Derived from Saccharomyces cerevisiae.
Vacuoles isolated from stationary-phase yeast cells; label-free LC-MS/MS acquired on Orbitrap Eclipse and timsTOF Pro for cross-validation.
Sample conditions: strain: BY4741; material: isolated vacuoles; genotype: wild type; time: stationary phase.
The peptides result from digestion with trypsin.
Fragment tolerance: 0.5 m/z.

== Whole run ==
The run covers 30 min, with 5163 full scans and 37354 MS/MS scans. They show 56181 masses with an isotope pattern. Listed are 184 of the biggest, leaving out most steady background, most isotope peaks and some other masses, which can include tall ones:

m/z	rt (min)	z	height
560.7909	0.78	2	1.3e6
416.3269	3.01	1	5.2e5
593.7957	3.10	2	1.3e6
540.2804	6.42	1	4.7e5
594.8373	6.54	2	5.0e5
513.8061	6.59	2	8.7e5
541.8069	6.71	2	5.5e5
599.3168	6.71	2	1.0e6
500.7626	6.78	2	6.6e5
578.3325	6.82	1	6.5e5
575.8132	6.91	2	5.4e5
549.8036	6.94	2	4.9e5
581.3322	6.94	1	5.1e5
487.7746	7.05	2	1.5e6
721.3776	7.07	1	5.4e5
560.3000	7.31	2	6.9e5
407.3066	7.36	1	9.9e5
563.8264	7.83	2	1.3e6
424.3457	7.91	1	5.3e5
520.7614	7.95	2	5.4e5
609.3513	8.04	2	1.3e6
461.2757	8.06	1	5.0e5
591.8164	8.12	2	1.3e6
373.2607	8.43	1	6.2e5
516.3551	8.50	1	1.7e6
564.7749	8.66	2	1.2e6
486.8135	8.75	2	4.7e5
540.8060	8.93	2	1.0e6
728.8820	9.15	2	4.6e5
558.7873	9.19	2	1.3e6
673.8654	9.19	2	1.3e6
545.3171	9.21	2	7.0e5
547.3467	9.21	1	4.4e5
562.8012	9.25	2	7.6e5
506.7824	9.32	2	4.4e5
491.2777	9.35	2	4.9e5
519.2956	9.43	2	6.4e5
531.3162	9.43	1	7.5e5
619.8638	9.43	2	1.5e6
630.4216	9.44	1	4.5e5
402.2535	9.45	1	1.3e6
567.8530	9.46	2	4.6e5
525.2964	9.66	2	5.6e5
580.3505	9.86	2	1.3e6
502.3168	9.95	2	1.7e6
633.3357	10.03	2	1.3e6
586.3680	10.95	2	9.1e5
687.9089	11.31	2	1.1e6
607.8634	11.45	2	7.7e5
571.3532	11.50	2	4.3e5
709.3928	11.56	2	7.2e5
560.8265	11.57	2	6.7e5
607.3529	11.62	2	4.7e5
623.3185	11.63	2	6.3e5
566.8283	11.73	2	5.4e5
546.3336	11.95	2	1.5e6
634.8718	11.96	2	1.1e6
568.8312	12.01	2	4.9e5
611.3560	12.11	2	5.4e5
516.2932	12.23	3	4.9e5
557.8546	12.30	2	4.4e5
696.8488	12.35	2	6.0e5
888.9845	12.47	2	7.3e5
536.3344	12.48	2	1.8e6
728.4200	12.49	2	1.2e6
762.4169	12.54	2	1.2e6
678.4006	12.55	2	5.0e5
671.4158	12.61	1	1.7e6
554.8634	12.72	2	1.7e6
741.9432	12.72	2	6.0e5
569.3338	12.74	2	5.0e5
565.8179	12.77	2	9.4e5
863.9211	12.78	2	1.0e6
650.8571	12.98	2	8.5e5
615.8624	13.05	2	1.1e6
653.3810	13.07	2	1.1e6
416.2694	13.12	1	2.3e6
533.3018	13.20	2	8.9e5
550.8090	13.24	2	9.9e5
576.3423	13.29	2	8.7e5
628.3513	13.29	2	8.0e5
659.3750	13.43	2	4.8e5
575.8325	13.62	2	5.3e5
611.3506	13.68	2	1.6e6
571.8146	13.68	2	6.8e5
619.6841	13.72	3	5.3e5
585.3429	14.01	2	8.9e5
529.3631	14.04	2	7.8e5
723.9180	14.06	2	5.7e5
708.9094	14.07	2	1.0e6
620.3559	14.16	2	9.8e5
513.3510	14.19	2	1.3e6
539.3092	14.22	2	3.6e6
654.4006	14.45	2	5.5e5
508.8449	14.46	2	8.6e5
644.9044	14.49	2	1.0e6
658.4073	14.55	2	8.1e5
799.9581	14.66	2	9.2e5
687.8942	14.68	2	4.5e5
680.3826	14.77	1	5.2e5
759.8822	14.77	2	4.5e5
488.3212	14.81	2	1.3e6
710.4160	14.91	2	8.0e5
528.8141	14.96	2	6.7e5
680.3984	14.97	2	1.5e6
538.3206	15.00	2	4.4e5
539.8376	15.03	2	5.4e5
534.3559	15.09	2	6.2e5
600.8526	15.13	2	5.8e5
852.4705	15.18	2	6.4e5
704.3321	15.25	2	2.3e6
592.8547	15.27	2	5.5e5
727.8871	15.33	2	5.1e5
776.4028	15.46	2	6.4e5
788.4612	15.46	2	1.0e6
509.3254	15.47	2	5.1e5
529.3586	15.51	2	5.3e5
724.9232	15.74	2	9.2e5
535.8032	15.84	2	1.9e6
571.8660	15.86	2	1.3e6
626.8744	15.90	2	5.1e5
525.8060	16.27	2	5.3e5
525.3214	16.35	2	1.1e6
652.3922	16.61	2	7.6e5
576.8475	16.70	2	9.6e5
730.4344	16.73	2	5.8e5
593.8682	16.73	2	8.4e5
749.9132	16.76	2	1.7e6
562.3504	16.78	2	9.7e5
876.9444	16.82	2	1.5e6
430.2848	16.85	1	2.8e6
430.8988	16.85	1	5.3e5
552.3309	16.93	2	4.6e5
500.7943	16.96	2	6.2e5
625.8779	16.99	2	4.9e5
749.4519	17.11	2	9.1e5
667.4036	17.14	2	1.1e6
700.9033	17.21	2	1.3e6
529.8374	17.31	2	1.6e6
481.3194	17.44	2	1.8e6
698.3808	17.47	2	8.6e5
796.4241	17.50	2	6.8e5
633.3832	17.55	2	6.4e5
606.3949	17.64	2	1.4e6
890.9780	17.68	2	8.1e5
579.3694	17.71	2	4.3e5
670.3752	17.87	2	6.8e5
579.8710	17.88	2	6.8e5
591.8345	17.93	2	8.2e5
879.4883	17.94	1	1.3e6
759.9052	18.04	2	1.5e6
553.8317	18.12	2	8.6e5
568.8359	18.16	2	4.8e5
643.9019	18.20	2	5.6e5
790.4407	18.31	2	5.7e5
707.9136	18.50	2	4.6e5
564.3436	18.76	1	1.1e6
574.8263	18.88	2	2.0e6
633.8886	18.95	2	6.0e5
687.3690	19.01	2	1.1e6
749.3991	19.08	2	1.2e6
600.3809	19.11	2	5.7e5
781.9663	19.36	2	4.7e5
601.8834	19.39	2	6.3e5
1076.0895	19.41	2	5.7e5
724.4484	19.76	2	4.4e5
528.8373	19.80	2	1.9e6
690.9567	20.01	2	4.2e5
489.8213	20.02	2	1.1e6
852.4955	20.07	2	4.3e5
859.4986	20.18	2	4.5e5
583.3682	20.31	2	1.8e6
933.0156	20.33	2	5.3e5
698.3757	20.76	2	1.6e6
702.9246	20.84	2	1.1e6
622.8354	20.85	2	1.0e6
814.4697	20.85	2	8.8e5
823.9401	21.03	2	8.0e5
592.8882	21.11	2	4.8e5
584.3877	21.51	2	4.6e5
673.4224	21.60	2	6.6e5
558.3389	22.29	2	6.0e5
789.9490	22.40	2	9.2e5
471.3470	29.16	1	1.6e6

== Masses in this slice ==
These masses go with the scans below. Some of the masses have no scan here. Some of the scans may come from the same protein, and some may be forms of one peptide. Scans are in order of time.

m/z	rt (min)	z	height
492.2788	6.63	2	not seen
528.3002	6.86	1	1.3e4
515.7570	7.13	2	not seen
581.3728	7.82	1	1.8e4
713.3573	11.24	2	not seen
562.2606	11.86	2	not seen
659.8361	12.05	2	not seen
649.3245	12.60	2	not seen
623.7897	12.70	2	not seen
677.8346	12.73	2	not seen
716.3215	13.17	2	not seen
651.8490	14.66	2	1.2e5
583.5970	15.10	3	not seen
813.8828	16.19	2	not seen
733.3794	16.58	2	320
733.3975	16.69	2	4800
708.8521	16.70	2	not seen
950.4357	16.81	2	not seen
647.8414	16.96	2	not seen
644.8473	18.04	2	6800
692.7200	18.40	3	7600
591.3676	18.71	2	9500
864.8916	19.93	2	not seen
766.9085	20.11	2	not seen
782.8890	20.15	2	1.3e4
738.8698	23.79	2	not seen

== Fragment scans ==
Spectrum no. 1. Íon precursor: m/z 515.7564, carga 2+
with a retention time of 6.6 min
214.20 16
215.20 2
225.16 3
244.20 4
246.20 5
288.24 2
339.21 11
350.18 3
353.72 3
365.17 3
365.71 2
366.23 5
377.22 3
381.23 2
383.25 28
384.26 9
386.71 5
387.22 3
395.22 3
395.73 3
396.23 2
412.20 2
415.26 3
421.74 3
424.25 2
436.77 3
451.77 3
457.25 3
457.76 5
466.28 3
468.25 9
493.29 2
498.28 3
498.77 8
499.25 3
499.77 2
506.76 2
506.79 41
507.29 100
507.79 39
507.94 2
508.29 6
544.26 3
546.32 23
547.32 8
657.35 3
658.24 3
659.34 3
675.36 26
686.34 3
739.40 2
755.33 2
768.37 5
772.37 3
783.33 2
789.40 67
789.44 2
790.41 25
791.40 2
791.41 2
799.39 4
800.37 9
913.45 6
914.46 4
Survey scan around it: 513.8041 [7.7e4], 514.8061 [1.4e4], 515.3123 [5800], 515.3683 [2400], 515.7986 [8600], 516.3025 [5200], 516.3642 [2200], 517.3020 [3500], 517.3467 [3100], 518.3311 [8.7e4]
Sequence: QINEYHAR
Certainty: secure, 99%
Close rivals: nothing close
From: Putative Xaa-Pro aminopeptidase FRA1 (FRA1, Q07825)
Identified fragments: 246.20 -> y2, 383.25 -> y3, 546.32 -> y4, 675.36 -> y5, 789.40 -> y6, 366.23 -> y3-NH3, 657.35 -> y5-H2O, 772.37 -> y6-NH3, 225.16 -> b2-NH3, 339.21 -> b3-NH3, 468.25 -> b4-NH3, 768.37 -> b6-NH3, 214.20 -> a2, 457.25 -> a4, 506.79 -> prec-H2O²⁺, 384.26 -> y3+i, 547.32 -> y4+i

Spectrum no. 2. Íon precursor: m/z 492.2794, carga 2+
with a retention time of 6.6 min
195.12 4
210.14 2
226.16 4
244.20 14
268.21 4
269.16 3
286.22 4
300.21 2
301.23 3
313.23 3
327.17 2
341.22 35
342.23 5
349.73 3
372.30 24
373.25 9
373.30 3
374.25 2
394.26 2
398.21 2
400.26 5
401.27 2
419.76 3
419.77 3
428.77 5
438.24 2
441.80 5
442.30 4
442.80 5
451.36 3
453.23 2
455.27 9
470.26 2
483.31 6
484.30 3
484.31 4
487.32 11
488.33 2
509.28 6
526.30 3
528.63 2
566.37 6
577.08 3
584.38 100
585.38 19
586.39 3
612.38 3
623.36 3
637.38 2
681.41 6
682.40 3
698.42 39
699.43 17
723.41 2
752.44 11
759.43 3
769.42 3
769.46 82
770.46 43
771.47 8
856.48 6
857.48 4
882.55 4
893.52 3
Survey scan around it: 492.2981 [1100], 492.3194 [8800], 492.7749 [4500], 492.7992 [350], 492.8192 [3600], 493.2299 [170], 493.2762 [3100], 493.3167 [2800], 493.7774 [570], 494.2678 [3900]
Sequence: TLANPDKPK
Certainty: secure, 99%
Close rivals: nothing close
From: Mannose 6-phosphate receptor-like protein 1 (MRL1, Q06815)
Identified fragments: 244.20 -> y2, 372.30 -> y3, 487.32 -> y4, 584.38 -> y5, 698.42 -> y6, 769.46 -> y7, 882.55 -> y8, 286.22 -> b3, 400.26 -> b4, 612.38 -> b6, 226.16 -> y2-H2O, 470.26 -> y4-NH3, 566.37 -> y5-H2O, 681.41 -> y6-NH3, 752.44 -> y7-NH3, 268.21 -> b3-H2O, 723.41 -> b7-NH3, 373.25 -> y3+i, 488.33 -> y4+i, 585.38 -> y5+i, 682.40 -> y6-NH3+i, 699.43 -> y6+i, 770.46 -> y7+i

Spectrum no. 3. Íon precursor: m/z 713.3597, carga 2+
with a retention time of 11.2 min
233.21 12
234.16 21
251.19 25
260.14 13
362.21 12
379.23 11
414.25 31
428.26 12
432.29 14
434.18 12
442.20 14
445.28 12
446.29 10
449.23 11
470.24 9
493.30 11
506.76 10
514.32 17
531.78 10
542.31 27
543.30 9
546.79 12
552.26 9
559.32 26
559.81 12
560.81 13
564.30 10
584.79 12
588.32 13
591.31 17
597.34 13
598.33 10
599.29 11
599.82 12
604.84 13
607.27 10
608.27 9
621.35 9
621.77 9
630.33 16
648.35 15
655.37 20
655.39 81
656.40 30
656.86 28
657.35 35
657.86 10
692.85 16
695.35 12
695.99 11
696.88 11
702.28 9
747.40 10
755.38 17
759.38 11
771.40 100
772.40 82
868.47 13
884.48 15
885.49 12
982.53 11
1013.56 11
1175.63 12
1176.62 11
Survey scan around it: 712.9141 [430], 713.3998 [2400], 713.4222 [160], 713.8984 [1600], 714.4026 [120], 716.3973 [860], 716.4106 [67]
Sequence: LHYQIPDNPNSK
Certainty: secure, 99%
Close rivals: nothing close
From: Trehalose synthase complex regulatory subunit TSL1 (TSL1, P38427) (or a close relative)
Identified fragments: 234.16 -> y2, 445.28 -> y4, 559.32 -> y5, 771.40 -> y7, 884.48 -> y8, 506.76 -> y9²⁺, 1175.63 -> y10, 656.86 -> y11²⁺, 251.19 -> b2, 414.25 -> b3, 542.31 -> b4, 655.39 -> b5, 428.26 -> y4-NH3, 233.21 -> b2-H2O, 514.32 -> a4, 543.30 -> b4+i, 656.40 -> b5+i, 1176.62 -> y10+i

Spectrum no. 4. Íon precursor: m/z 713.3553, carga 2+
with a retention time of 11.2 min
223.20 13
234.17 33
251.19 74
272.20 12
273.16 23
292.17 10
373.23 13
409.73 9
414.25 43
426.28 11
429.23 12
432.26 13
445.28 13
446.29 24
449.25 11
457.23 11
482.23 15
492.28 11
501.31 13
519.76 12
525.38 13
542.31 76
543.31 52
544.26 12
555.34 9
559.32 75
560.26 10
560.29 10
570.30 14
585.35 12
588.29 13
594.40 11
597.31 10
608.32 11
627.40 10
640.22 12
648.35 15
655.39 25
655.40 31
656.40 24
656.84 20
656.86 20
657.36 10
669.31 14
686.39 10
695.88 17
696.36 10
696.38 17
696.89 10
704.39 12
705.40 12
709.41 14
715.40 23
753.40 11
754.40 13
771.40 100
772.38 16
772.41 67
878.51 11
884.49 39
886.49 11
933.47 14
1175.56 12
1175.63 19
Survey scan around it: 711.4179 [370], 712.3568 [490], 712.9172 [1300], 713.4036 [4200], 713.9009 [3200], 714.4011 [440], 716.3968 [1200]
The same precursor as scan 3 and at about the same time. Shared peaks include that scan's b5, y2, y4, y5, y7, y8, y10 and y11²⁺.
Sequence: LHYQIPDNPNSK
Certainty: secure, 99%
Close rivals: nothing close
From: Trehalose synthase complex regulatory subunit TSL1 (TSL1, P38427) (or a close relative)
Identified fragments: 234.17 -> y2, 445.28 -> y4, 559.32 -> y5, 771.40 -> y7, 884.49 -> y8, 1175.63 -> y10, 656.86 -> y11²⁺, 251.19 -> b2, 414.25 -> b3, 542.31 -> b4, 655.40 -> b5, 753.40 -> y7-H2O, 754.40 -> y7-NH3, 525.38 -> b4-NH3, 223.20 -> a2, 627.40 -> a5, 704.39 -> prec-H2O²⁺, 560.26 -> y5+i, 772.38 -> y7+i

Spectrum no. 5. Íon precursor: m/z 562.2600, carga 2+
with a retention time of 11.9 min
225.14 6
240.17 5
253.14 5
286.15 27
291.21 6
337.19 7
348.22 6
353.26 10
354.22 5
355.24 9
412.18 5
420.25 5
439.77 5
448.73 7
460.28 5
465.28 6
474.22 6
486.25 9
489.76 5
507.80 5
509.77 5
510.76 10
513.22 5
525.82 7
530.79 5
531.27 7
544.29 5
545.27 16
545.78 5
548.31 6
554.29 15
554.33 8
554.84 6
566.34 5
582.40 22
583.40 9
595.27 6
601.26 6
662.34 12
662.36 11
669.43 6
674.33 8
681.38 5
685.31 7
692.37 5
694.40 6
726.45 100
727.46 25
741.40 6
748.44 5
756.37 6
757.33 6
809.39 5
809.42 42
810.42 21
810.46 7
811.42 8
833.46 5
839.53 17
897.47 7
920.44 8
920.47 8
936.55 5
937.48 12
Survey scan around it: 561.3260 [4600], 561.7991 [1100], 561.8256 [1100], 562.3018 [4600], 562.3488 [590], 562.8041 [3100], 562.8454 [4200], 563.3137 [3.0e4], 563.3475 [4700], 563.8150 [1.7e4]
Sequence: WQFNQEGSK
Certainty: probable, 85%
Close rivals: nothing close
From: Trehalose synthase complex regulatory subunit TSL1 (TSL1, P38427)
Identified fragments: 291.21 -> y3, 420.25 -> y4, 662.34 -> y6, 809.42 -> y7, 937.48 -> y8, 833.46 -> b6, 531.27 -> y5-NH3, 920.44 -> y8-NH3, 810.42 -> y7+i

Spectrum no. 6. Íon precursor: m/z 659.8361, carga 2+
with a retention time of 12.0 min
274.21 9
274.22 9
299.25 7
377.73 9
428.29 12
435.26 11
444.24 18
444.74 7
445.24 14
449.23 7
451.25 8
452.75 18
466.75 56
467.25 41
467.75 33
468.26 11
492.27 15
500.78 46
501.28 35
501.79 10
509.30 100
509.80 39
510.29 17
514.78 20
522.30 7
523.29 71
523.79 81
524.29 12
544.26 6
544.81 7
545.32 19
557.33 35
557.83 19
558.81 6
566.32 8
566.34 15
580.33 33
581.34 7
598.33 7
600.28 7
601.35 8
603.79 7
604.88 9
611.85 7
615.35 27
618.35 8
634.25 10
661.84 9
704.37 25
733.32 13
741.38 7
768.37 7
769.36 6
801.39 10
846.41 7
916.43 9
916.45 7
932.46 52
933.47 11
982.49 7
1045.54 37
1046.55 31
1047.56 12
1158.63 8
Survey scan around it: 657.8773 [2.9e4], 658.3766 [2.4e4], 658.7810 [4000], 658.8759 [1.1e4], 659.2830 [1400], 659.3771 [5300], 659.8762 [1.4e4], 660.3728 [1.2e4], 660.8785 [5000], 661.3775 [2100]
Sequence: AKVEEM[+15.9949]NNIIAA
Certainty: secure, 99%
Close rivals: nothing close
From: Large ribosomal subunit protein eL36A (RPL36A, P05745) (or a close relative)
Identified fragments: 274.21 -> y3, 501.28 -> y5, 615.35 -> y6, 299.25 -> b3, 428.29 -> b4, 557.33 -> b5, 704.37 -> b6, 932.46 -> b8, 466.75 -> b8²⁺, 1045.54 -> b9, 523.29 -> b9²⁺, 1158.63 -> b10, 598.33 -> y6-NH3, 801.39 -> b7-NH3, 933.47 -> b8+i, 1046.55 -> b9+i

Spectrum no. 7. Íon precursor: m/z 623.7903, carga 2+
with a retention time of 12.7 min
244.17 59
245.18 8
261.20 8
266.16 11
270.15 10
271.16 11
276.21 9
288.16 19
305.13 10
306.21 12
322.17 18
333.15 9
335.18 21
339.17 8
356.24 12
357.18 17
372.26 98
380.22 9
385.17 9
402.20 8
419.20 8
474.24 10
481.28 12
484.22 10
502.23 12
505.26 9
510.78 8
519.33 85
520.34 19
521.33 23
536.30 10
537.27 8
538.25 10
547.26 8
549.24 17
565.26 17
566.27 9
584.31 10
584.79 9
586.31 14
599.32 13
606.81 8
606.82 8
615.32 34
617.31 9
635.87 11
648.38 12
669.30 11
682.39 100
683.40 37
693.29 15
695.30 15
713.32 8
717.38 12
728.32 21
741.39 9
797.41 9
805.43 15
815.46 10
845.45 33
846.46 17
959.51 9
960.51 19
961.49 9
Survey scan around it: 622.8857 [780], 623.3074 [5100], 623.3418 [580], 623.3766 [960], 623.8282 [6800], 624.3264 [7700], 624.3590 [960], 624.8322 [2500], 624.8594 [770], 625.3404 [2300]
Sequence: GTENYYFKPQ
Certainty: secure, 99%
Close rivals: nothing close
From: Protein SEY1 (SEY1, Q99287)
Identified fragments: 244.17 -> y2, 372.26 -> y3, 519.33 -> y4, 682.39 -> y5, 845.45 -> y6, 959.51 -> y7, 288.16 -> b3, 402.20 -> b4, 565.26 -> b5, 728.32 -> b6, 270.15 -> b3-H2O, 385.17 -> b4-NH3, 547.26 -> b5-H2O, 520.34 -> y4+i, 683.40 -> y5+i, 846.46 -> y6+i

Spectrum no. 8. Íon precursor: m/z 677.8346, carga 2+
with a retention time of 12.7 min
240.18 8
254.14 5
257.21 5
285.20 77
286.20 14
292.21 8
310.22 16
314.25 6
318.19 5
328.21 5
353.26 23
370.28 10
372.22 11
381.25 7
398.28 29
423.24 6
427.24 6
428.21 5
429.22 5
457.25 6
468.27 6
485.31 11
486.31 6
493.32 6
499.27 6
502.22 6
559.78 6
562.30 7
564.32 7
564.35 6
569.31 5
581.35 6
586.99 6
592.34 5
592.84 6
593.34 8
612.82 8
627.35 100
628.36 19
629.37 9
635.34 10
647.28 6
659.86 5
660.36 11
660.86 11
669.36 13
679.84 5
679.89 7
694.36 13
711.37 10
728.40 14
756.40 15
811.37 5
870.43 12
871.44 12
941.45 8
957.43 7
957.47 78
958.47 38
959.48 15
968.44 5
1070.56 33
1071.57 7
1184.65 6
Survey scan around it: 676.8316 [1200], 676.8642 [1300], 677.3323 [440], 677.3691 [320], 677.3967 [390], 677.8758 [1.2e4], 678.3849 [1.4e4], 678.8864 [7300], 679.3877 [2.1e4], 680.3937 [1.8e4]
Sequence: GNIISNEPGYYK
Certainty: secure, 99%
Close rivals: nothing close
From: Putative Xaa-Pro aminopeptidase FRA1 (FRA1, Q07825)
Identified fragments: 310.22 -> y2, 627.35 -> y5, 756.40 -> y6, 870.43 -> y7, 957.47 -> y8, 1070.56 -> y9, 592.34 -> y10²⁺, 285.20 -> b3, 398.28 -> b4, 485.31 -> b5, 728.40 -> b7, 292.21 -> y2-H2O, 381.25 -> b4-NH3, 468.27 -> b5-NH3, 581.35 -> b6-H2O, 711.37 -> b7-NH3, 257.21 -> a3, 370.28 -> a4, 457.25 -> a5, 628.36 -> y5+i, 958.47 -> y8+i, 1071.57 -> y9+i

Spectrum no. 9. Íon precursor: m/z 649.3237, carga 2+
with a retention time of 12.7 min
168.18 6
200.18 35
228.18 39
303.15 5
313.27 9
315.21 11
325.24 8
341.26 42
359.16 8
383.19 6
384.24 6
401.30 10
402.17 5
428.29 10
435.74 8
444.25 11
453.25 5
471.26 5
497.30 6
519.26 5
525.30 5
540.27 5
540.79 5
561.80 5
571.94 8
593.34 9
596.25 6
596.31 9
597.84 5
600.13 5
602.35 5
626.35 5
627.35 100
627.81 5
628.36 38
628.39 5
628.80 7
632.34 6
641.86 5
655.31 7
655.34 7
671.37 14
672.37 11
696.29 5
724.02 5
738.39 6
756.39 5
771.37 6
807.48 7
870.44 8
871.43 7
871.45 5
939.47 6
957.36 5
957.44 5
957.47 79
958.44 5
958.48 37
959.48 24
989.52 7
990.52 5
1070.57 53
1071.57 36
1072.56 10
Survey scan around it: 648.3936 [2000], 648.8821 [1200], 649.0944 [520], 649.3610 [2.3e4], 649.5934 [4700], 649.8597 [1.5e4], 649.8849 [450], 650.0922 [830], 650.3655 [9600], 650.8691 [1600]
Against scan 8, this peptide measures about 57.02 Da lighter. Shared peaks include that scan's y5, y6, y7, y8 and y9. Moved by the same mass: scan 8's b3 to 228.18 (b2 here), b4 to 341.26 (b3 here), b5 to 428.29 (b4 here), b7 to 671.37 (b6 here).
Sequence: NIISNEPGYYK
Certainty: secure, 99%
Close rivals: nothing close
From: Putative Xaa-Pro aminopeptidase FRA1 (FRA1, Q07825)
Identified fragments: 627.35 -> y5, 756.39 -> y6, 870.44 -> y7, 435.74 -> y7²⁺, 957.47 -> y8, 1070.57 -> y9, 228.18 -> b2, 341.26 -> b3, 428.29 -> b4, 671.37 -> b6, 738.39 -> y6-H2O, 939.47 -> y8-H2O, 525.30 -> b5-NH3, 807.48 -> b8-H2O, 200.18 -> a2, 313.27 -> a3, 958.44 -> y8+i, 1071.57 -> y9+i

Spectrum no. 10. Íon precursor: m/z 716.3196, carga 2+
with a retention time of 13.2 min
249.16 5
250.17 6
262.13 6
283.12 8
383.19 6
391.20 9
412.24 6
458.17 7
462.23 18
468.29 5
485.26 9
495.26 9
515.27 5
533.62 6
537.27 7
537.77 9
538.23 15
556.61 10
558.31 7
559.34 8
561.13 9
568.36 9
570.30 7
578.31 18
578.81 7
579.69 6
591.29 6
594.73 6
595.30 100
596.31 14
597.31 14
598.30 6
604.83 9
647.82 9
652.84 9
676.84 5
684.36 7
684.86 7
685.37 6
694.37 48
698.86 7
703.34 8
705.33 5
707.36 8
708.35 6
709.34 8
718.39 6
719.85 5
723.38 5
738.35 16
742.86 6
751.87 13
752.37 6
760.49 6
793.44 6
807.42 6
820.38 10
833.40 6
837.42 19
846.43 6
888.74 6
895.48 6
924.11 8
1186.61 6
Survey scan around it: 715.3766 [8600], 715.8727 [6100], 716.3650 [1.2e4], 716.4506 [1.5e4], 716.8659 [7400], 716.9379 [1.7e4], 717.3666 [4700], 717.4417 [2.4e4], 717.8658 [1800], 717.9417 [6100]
Sequence: FENM[+15.9949]TVVPYC[+57.0215]R
Certainty: secure, 99%
Close rivals: nothing close
From: Putative Xaa-Pro aminopeptidase FRA1 (FRA1, Q07825)
Identified fragments: 595.30 -> y4, 694.37 -> y5, 793.44 -> y6, 391.20 -> b3, 538.23 -> b4, 738.35 -> b6, 837.42 -> b7, 820.38 -> b7-NH3, 249.16 -> a2, 578.31 -> y4-NH3 or y9²⁺, 707.36 -> prec-H2O²⁺, 596.31 -> y4+i

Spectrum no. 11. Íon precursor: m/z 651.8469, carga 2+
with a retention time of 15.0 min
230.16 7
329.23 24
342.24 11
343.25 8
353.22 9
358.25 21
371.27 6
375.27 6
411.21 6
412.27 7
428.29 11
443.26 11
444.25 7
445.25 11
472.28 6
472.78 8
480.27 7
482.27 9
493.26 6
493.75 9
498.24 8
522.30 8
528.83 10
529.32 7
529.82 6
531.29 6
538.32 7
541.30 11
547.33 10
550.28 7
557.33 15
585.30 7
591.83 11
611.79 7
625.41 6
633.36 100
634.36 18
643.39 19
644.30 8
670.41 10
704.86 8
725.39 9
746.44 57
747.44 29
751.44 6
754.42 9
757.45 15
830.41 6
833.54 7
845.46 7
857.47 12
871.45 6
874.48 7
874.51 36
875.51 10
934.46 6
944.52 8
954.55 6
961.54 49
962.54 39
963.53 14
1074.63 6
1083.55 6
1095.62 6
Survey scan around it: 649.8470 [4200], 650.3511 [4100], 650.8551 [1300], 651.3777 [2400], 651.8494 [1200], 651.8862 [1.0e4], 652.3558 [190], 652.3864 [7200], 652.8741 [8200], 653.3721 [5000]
Sequence: IDLSQLSSTPNK
Certainty: secure, 99%
Close rivals: nothing close
From: Mannose 6-phosphate receptor-like protein 1 (MRL1, Q06815)
Identified fragments: 358.25 -> y3, 633.36 -> y6, 746.44 -> y7, 874.51 -> y8, 961.54 -> y9, 1074.63 -> y10, 342.24 -> b3, 557.33 -> b5, 670.41 -> b6, 757.45 -> b7, 857.47 -> y8-NH3, 944.52 -> y9-NH3, 528.83 -> y10-H2O²⁺, 411.21 -> b4-H2O, 412.27 -> b4-NH3, 634.36 -> y6+i, 747.44 -> y7+i, 875.51 -> y8+i

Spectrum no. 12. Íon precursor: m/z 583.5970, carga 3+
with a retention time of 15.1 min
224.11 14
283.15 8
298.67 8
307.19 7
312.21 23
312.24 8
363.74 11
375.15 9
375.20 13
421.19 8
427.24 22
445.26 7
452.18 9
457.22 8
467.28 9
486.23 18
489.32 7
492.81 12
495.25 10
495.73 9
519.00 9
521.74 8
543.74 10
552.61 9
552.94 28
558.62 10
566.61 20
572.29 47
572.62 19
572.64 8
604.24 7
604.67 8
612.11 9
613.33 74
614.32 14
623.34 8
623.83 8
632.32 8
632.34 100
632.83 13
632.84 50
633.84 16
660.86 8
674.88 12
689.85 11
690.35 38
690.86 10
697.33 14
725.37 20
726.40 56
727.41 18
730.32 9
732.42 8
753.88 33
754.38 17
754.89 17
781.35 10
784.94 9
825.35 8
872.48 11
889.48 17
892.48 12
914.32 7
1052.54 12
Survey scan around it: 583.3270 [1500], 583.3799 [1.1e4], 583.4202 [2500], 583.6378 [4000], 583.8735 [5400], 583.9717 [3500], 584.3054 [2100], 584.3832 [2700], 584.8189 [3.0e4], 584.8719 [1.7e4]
Sequence: NQGADPNYYIWDHR
Certainty: secure, 99%
Close rivals: nothing close
From: Saccharolysin (PRD1, P25375)
Identified fragments: 312.21 -> y2, 427.24 -> y3, 613.33 -> y4, 307.19 -> y4²⁺, 726.40 -> y5, 363.74 -> y5²⁺, 889.48 -> y6, 445.26 -> y6²⁺, 1052.54 -> y7, 632.34 -> y9²⁺, 689.85 -> y10²⁺, 725.37 -> y11²⁺, 753.88 -> y12²⁺, 486.23 -> b5, 697.33 -> b7, 872.48 -> y6-NH3, 283.15 -> b3-NH3, 614.32 -> y4+i, 727.41 -> y5+i

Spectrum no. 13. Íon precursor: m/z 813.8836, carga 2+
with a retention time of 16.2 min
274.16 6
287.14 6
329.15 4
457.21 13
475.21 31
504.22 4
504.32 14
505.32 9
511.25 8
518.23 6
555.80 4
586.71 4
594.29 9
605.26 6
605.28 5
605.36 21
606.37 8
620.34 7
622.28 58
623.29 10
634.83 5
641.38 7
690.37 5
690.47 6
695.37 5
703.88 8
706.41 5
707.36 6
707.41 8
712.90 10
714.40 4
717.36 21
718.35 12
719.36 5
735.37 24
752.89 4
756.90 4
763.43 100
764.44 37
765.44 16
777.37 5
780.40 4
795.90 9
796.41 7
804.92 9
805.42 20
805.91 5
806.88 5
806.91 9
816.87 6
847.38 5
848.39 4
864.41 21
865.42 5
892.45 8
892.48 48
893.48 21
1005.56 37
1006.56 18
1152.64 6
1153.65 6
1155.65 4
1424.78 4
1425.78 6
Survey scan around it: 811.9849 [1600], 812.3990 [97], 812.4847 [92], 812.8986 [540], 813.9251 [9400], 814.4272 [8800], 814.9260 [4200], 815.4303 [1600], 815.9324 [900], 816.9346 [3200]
Sequence: DSGSQFLEGTTDITR
Certainty: secure, 99%
Close rivals: nothing close
From: Putative Xaa-Pro aminopeptidase FRA1 (FRA1, Q07825)
Identified fragments: 504.32 -> y4, 605.36 -> y5, 706.41 -> y6, 763.43 -> y7, 892.48 -> y8, 1005.56 -> y9, 1152.64 -> y10, 1424.78 -> y13, 712.90 -> y13²⁺, 475.21 -> b5, 622.28 -> b6, 735.37 -> b7, 864.41 -> b8, 329.15 -> b4-H2O, 457.21 -> b5-H2O, 717.36 -> b7-H2O, 847.38 -> b8-NH3, 594.29 -> a6, 707.41 -> a7, 804.92 -> prec-H2O²⁺, 606.37 -> y5+i, 623.29 -> b6+i, 764.44 -> y7+i, 865.42 -> b8+i, 893.48 -> y8+i, 1006.56 -> y9+i

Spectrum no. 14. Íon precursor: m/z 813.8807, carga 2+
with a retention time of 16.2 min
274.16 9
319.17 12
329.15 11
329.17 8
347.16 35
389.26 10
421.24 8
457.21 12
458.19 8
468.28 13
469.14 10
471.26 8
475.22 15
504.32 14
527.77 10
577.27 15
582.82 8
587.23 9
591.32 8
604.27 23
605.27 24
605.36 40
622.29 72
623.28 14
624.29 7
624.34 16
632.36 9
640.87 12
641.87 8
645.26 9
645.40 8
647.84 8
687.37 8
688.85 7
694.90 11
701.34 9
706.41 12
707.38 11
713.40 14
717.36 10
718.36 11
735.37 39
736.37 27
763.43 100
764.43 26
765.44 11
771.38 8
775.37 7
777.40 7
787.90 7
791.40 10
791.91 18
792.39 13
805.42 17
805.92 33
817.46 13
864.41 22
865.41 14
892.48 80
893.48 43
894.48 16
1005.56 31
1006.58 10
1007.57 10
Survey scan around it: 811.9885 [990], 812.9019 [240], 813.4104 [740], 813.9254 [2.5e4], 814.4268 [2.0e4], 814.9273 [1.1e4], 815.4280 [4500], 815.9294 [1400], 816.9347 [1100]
Same precursor as scan 13 and at about the same time. Recurring here: that scan's b7, b8, y4, y5, y6, y7, y8 and y9.
Sequence: DSGSQFLEGTTDITR
Certainty: secure, 99%
Close rivals: nothing close
From: Putative Xaa-Pro aminopeptidase FRA1 (FRA1, Q07825)
Identified fragments: 389.26 -> y3, 504.32 -> y4, 605.36 -> y5, 706.41 -> y6, 763.43 -> y7, 892.48 -> y8, 1005.56 -> y9, 640.87 -> y11²⁺, 347.16 -> b4, 475.22 -> b5, 622.29 -> b6, 735.37 -> b7, 864.41 -> b8, 329.15 -> b4-H2O, 457.21 -> b5-H2O, 604.27 -> b6-H2O, 717.36 -> b7-H2O, 718.36 -> b7-NH3, 319.17 -> a4, 623.28 -> b6+i, 764.43 -> y7+i, 865.41 -> b8+i, 893.48 -> y8+i, 1006.58 -> y9+i

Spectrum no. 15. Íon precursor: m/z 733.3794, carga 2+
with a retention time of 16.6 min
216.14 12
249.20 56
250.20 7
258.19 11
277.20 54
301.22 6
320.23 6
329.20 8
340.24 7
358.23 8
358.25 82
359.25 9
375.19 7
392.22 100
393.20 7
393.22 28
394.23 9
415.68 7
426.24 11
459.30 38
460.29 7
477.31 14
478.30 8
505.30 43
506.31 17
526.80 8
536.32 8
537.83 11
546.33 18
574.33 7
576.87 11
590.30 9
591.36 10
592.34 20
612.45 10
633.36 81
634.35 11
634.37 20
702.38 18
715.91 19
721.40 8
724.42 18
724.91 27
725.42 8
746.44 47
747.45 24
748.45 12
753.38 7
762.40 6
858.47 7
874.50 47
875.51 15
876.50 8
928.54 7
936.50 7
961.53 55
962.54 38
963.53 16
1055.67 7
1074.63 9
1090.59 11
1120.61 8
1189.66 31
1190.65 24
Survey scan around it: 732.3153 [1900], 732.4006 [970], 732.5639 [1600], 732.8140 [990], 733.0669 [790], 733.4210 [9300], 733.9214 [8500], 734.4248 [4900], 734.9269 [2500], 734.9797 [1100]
Against scan 11, this peptide measures about 163.07 Da heavier. The peaks in common include scan 11's y3, y6, y7, y8, y9 and y10. Shifted by that mass: scan 11's b3 to 505.30 (b4 here).
Sequence: YIDLSQLSSTPNK
Certainty: secure, 99%
Close rivals: nothing close
From: Mannose 6-phosphate receptor-like protein 1 (MRL1, Q06815)
Identified fragments: 358.25 -> y3, 459.30 -> y4, 546.33 -> y5, 633.36 -> y6, 746.44 -> y7, 874.50 -> y8, 961.53 -> y9, 1074.63 -> y10, 537.83 -> y10²⁺, 1189.66 -> y11, 277.20 -> b2, 392.22 -> b3, 505.30 -> b4, 592.34 -> b5, 340.24 -> y3-H2O, 375.19 -> b3-NH3, 574.33 -> b5-H2O, 702.38 -> b6-H2O, 1090.59 -> b10-H2O, 249.20 -> a2, 477.31 -> a4, 724.42 -> prec-H2O²⁺, 359.25 -> y3+i, 393.20 -> b3+i, 460.29 -> y4+i, 506.31 -> b4+i, 634.35 -> y6+i, 747.45 -> y7+i, 875.51 -> y8+i, 962.54 -> y9+i, 1190.65 -> y11+i

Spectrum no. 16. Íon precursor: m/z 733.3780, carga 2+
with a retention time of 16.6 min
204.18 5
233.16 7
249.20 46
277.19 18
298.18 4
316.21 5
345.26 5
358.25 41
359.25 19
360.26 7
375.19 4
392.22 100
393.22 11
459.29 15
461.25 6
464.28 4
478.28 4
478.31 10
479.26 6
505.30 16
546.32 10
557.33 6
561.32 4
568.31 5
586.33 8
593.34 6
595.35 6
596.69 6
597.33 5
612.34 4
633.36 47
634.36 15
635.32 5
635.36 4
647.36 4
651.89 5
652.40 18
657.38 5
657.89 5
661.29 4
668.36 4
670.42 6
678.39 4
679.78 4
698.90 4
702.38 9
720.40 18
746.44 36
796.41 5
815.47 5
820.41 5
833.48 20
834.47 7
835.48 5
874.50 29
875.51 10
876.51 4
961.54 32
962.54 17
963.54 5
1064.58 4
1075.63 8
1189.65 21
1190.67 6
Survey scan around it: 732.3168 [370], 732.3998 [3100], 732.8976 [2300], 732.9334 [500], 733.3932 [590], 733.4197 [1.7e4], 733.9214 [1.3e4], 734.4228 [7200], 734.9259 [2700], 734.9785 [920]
Same precursor as scan 15 and at about the same time. The peaks in common include that scan's y3, y4, y5, y6, y7, y8, y9 and y11.
Sequence: YIDLSQLSSTPNK
Certainty: secure, 99%
Close rivals: nothing close
From: Mannose 6-phosphate receptor-like protein 1 (MRL1, Q06815)
Identified fragments: 358.25 -> y3, 459.29 -> y4, 546.32 -> y5, 633.36 -> y6, 746.44 -> y7, 874.50 -> y8, 961.54 -> y9, 1189.65 -> y11, 595.35 -> y11²⁺, 651.89 -> y12²⁺, 277.19 -> b2, 392.22 -> b3, 505.30 -> b4, 720.40 -> b6, 833.48 -> b7, 375.19 -> b3-NH3, 702.38 -> b6-H2O, 815.47 -> b7-H2O, 249.20 -> a2, 393.22 -> b3+i, 634.36 -> y6+i, 834.47 -> b7+i, 875.51 -> y8+i, 962.54 -> y9+i, 1190.67 -> y11+i

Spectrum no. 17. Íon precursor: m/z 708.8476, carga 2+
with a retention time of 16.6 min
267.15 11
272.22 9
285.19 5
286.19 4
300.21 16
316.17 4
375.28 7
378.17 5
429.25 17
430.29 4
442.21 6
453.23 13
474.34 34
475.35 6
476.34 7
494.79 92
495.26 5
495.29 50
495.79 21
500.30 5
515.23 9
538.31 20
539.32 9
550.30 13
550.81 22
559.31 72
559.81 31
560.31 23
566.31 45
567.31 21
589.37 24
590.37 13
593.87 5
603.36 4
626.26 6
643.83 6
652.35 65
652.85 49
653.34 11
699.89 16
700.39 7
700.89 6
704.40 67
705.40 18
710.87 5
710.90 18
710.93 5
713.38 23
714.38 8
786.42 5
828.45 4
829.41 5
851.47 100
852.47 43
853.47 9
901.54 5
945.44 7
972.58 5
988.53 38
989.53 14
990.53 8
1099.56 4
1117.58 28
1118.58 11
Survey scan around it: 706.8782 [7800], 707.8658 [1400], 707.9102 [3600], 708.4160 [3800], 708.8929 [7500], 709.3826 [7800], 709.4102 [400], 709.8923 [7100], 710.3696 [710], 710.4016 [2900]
Sequence: LWEHFDDVVTR
Certainty: secure, 99%
Close rivals: nothing close
From: Fatty acid elongase 2 (ELO2, P25358)
Identified fragments: 375.28 -> y3, 474.34 -> y4, 589.37 -> y5, 704.40 -> y6, 851.47 -> y7, 988.53 -> y8, 494.79 -> y8²⁺, 1117.58 -> y9, 559.31 -> y9²⁺, 652.35 -> y10²⁺, 300.21 -> b2, 429.25 -> b3, 566.31 -> b4, 713.38 -> b5, 828.45 -> b6, 1099.56 -> y9-H2O, 550.30 -> y9-H2O²⁺, 272.22 -> a2, 538.31 -> a4, 699.89 -> prec-H2O²⁺, 430.29 -> b3+i, 475.35 -> y4+i, 567.31 -> b4+i, 590.37 -> y5+i, 705.40 -> y6+i, 714.38 -> b5+i, 852.47 -> y7+i, 989.53 -> y8+i, 1118.58 -> y9+i

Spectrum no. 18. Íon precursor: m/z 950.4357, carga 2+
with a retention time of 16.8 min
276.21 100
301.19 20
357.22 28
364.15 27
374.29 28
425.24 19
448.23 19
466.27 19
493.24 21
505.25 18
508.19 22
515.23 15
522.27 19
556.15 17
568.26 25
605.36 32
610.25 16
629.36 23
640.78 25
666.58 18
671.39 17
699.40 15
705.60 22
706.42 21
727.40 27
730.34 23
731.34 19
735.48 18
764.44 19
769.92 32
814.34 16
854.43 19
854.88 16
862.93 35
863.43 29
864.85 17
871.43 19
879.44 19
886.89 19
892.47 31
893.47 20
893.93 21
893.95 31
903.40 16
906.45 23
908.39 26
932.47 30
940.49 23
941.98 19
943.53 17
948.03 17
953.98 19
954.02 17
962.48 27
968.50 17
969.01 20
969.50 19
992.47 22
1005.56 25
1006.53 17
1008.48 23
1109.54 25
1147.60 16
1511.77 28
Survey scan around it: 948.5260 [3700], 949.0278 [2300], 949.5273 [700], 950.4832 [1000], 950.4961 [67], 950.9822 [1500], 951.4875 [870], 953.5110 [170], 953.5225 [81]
Compared with scan 13, this peptide measures about 273.10 Da heavier. The peaks in common include scan 13's y5, y6, y8 and y9. Moved by the same mass: scan 13's b7 to 1008.48 (b9 here).
Sequence: LC[+57.0215]DSGSQFLEGTTDITR
Certainty: secure, 99%
Close rivals: nothing close
From: Putative Xaa-Pro aminopeptidase FRA1 (FRA1, Q07825)
Identified fragments: 276.21 -> y2, 605.36 -> y5, 706.42 -> y6, 892.47 -> y8, 1005.56 -> y9, 1511.77 -> y14, 893.95 -> y16²⁺, 1008.48 -> b9, 515.23 -> b5-H2O, 730.34 -> b7-H2O, 448.23 -> a4, 505.25 -> a5, 1109.54 -> a10, 893.47 -> y8+i, 1006.53 -> y9+i

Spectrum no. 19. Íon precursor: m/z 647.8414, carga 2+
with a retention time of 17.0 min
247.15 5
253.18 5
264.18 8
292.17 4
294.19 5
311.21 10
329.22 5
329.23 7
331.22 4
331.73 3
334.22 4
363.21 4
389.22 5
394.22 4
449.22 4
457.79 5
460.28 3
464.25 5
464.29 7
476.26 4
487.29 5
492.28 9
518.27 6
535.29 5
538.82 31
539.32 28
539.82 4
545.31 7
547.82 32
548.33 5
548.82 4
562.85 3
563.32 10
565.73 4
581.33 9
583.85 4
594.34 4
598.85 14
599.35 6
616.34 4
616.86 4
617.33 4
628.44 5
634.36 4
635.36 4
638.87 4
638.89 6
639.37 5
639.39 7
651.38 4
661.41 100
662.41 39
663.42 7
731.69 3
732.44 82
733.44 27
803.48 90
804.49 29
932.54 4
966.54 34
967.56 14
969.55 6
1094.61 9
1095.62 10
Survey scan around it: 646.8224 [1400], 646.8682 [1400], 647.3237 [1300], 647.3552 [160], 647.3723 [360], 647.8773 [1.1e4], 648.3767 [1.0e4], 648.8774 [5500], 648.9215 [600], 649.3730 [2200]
Sequence: VTQYAAPLFER
Certainty: secure, 99%
Close rivals: nothing close
From: Fatty acid elongase 2 (ELO2, P25358)
Identified fragments: 661.41 -> y5, 331.22 -> y5²⁺, 732.44 -> y6, 803.48 -> y7, 966.54 -> y8, 1094.61 -> y9, 547.82 -> y9²⁺, 329.23 -> b3, 492.28 -> b4, 563.32 -> b5, 634.36 -> b6, 538.82 -> y9-H2O²⁺, 311.21 -> b3-H2O, 545.31 -> b5-H2O, 616.34 -> b6-H2O, 464.29 -> a4, 535.29 -> a5, 638.89 -> prec-H2O²⁺, 662.41 -> y5+i, 733.44 -> y6+i, 804.49 -> y7+i, 967.56 -> y8+i

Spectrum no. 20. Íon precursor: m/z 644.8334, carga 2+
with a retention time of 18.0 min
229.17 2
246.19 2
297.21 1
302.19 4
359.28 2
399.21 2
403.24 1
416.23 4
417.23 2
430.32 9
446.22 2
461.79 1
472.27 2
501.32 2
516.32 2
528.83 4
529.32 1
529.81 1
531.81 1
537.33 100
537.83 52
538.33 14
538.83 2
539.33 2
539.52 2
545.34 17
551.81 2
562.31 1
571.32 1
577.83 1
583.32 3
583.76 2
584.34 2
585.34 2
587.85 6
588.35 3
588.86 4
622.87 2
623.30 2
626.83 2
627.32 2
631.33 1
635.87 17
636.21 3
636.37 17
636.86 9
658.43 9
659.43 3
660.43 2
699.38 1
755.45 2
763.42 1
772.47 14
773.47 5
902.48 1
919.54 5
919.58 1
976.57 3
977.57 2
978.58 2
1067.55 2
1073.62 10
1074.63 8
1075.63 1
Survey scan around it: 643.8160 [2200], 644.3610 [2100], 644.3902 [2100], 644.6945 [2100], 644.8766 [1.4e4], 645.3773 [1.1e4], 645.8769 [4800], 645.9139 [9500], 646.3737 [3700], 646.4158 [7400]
Sequence: NTPGFNIDAIAR
Certainty: secure, 99%
Close rivals: nothing close
From: Putative Xaa-Pro aminopeptidase FRA1 (FRA1, Q07825)
Identified fragments: 246.19 -> y2, 359.28 -> y3, 430.32 -> y4, 545.34 -> y5, 658.43 -> y6, 772.47 -> y7, 919.54 -> y8, 976.57 -> y9, 1073.62 -> y10, 537.33 -> y10²⁺, 587.85 -> y11²⁺, 635.87 -> prec-H2O²⁺, 659.43 -> y6+i, 773.47 -> y7+i, 977.57 -> y9+i, 1074.63 -> y10+i

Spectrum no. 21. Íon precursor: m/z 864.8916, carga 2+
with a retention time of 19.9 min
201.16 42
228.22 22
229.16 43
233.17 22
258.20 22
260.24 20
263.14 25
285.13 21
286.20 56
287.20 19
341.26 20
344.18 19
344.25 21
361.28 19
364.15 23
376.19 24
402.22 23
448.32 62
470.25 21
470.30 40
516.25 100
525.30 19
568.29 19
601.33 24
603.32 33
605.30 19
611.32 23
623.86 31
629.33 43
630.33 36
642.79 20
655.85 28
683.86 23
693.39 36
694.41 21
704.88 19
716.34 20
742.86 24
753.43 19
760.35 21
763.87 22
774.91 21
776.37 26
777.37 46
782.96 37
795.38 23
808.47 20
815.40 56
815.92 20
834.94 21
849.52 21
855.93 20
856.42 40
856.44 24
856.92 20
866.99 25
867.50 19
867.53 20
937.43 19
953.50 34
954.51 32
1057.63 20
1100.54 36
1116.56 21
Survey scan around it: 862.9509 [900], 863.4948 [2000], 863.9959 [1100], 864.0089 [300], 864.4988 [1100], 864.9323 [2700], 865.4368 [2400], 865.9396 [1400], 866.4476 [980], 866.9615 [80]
Sequence: VWDDIM[+15.9949]NDFESTIK
Certainty: secure, 99%
Close rivals: nothing close
From: Protein SEY1 (SEY1, Q99287)
Identified fragments: 260.24 -> y2, 361.28 -> y3, 448.32 -> y4, 953.50 -> y8, 1100.54 -> y9, 815.40 -> y13²⁺, 286.20 -> b2, 516.25 -> b4, 629.33 -> b5, 776.37 -> b6, 344.25 -> y3-NH3, 611.32 -> b5-H2O, 258.20 -> a2, 601.33 -> a5, 855.93 -> prec-H2O²⁺

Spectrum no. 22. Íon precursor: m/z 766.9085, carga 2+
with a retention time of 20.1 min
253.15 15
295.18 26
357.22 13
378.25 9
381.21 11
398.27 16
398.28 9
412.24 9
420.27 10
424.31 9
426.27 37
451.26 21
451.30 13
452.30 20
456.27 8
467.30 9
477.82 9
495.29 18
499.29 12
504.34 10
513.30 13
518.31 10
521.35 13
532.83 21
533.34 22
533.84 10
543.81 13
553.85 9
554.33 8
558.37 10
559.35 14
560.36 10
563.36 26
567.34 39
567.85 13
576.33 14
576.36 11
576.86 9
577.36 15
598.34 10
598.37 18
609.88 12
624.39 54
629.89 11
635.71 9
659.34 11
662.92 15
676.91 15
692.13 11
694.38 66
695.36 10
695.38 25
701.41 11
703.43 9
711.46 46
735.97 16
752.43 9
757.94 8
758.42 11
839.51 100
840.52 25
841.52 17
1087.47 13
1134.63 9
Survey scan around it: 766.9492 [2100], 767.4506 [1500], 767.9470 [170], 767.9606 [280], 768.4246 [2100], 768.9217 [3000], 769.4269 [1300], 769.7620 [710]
Sequence: TIVHFLQPQSISY
Certainty: secure, 99%
Close rivals: nothing close
From: Putative Xaa-Pro aminopeptidase FRA1 (FRA1, Q07825)
Identified fragments: 694.38 -> y6, 451.26 -> b4, 598.37 -> b5, 711.46 -> b6, 839.51 -> b7, 1134.63 -> b10-NH3, 567.34 -> b10-H2O²⁺, 757.94 -> prec-H2O²⁺, 695.36 -> y6+i, 840.52 -> b7+i

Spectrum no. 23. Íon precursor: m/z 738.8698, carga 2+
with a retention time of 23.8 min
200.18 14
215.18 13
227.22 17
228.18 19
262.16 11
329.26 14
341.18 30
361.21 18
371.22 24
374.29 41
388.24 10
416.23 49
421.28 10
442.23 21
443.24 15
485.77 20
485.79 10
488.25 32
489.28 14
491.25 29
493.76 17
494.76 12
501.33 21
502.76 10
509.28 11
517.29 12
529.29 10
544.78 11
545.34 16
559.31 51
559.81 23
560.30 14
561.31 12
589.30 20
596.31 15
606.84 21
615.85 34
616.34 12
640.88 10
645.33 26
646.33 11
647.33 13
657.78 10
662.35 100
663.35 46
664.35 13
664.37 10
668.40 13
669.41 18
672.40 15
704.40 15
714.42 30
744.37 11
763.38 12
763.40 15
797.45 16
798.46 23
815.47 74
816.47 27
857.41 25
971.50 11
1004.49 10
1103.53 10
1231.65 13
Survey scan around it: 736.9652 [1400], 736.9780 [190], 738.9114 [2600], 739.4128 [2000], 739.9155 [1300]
Sequence: LIFPENTPGFNID
Certainty: favoured, 80%
Close rivals: nothing close
From: Putative Xaa-Pro aminopeptidase FRA1 (FRA1, Q07825), if the peptide is right
Identified fragments: 361.21 -> y3, 662.35 -> y6, 763.40 -> y7, 1103.53 -> y10, 227.22 -> b2, 374.29 -> b3, 714.42 -> b6, 815.47 -> b7, 491.25 -> y4-NH3, 645.33 -> y6-NH3, 797.45 -> b7-H2O, 798.46 -> b7-NH3, 646.33 -> y6-NH3+i, 663.35 -> y6+i, 816.47 -> b7+i

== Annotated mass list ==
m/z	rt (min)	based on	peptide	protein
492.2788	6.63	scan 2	TLANPDKPK	MRL1
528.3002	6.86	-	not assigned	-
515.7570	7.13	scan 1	QINEYHAR	FRA1
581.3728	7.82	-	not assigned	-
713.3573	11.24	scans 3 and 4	LHYQIPDNPNSK	TSL1 (or a close relative)
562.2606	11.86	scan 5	WQFNQEGSK	TSL1
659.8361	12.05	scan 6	AKVEEM[+15.9949]NNIIAA	RPL36A (or a close relative)
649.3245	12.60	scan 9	NIISNEPGYYK	FRA1
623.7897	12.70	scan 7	GTENYYFKPQ	SEY1
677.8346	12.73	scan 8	GNIISNEPGYYK	FRA1
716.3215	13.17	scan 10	FENM[+15.9949]TVVPYC[+57.0215]R	FRA1
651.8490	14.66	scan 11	IDLSQLSSTPNK	MRL1
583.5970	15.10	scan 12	NQGADPNYYIWDHR	PRD1
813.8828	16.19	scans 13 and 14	DSGSQFLEGTTDITR	FRA1
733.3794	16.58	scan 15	YIDLSQLSSTPNK	MRL1
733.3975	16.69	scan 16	YIDLSQLSSTPNK	MRL1
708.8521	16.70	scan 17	LWEHFDDVVTR	ELO2
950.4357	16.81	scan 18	LC[+57.0215]DSGSQFLEGTTDITR	FRA1
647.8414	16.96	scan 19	VTQYAAPLFER	ELO2
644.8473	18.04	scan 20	NTPGFNIDAIAR	FRA1
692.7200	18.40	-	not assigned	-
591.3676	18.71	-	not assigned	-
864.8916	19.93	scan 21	VWDDIM[+15.9949]NDFESTIK	SEY1
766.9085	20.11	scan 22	TIVHFLQPQSISY	FRA1
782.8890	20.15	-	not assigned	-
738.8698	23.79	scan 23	LIFPENTPGFNID (uncertain)	FRA1, if the peptide is right

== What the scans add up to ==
- Scans 1, 8, 9, 10, 13, 14, 18, 20 and 22: 8 peptides of Putative Xaa-Pro aminopeptidase FRA1 (FRA1, Q07825). These scans cover residues 549-565, 598-609, 654-665, 691-701, 716-723 and 727-739 of its 749 residues. Scan 23 may belong here too.
- Scans 2, 11, 15 and 16: 3 peptides of Mannose 6-phosphate receptor-like protein 1 (MRL1, Q06815). These scans cover residues 46-54 and 73-85 of its 381 residues.
- Scans 3, 4 and 5: 2 peptides of Trehalose synthase complex regulatory subunit TSL1 (TSL1, P38427). These scans cover residues 433-444 and 801-809 of its 1098 residues. 1 of the peptides could also come from a close relative.
- Scans 7 and 21: 2 peptides of Protein SEY1 (SEY1, Q99287). These scans cover residues 253-262 and 491-504 of its 776 residues.
- Scans 17 and 19: 2 peptides of Fatty acid elongase 2 (ELO2, P25358). These scans cover residues 5-15 and 35-45 of its 347 residues.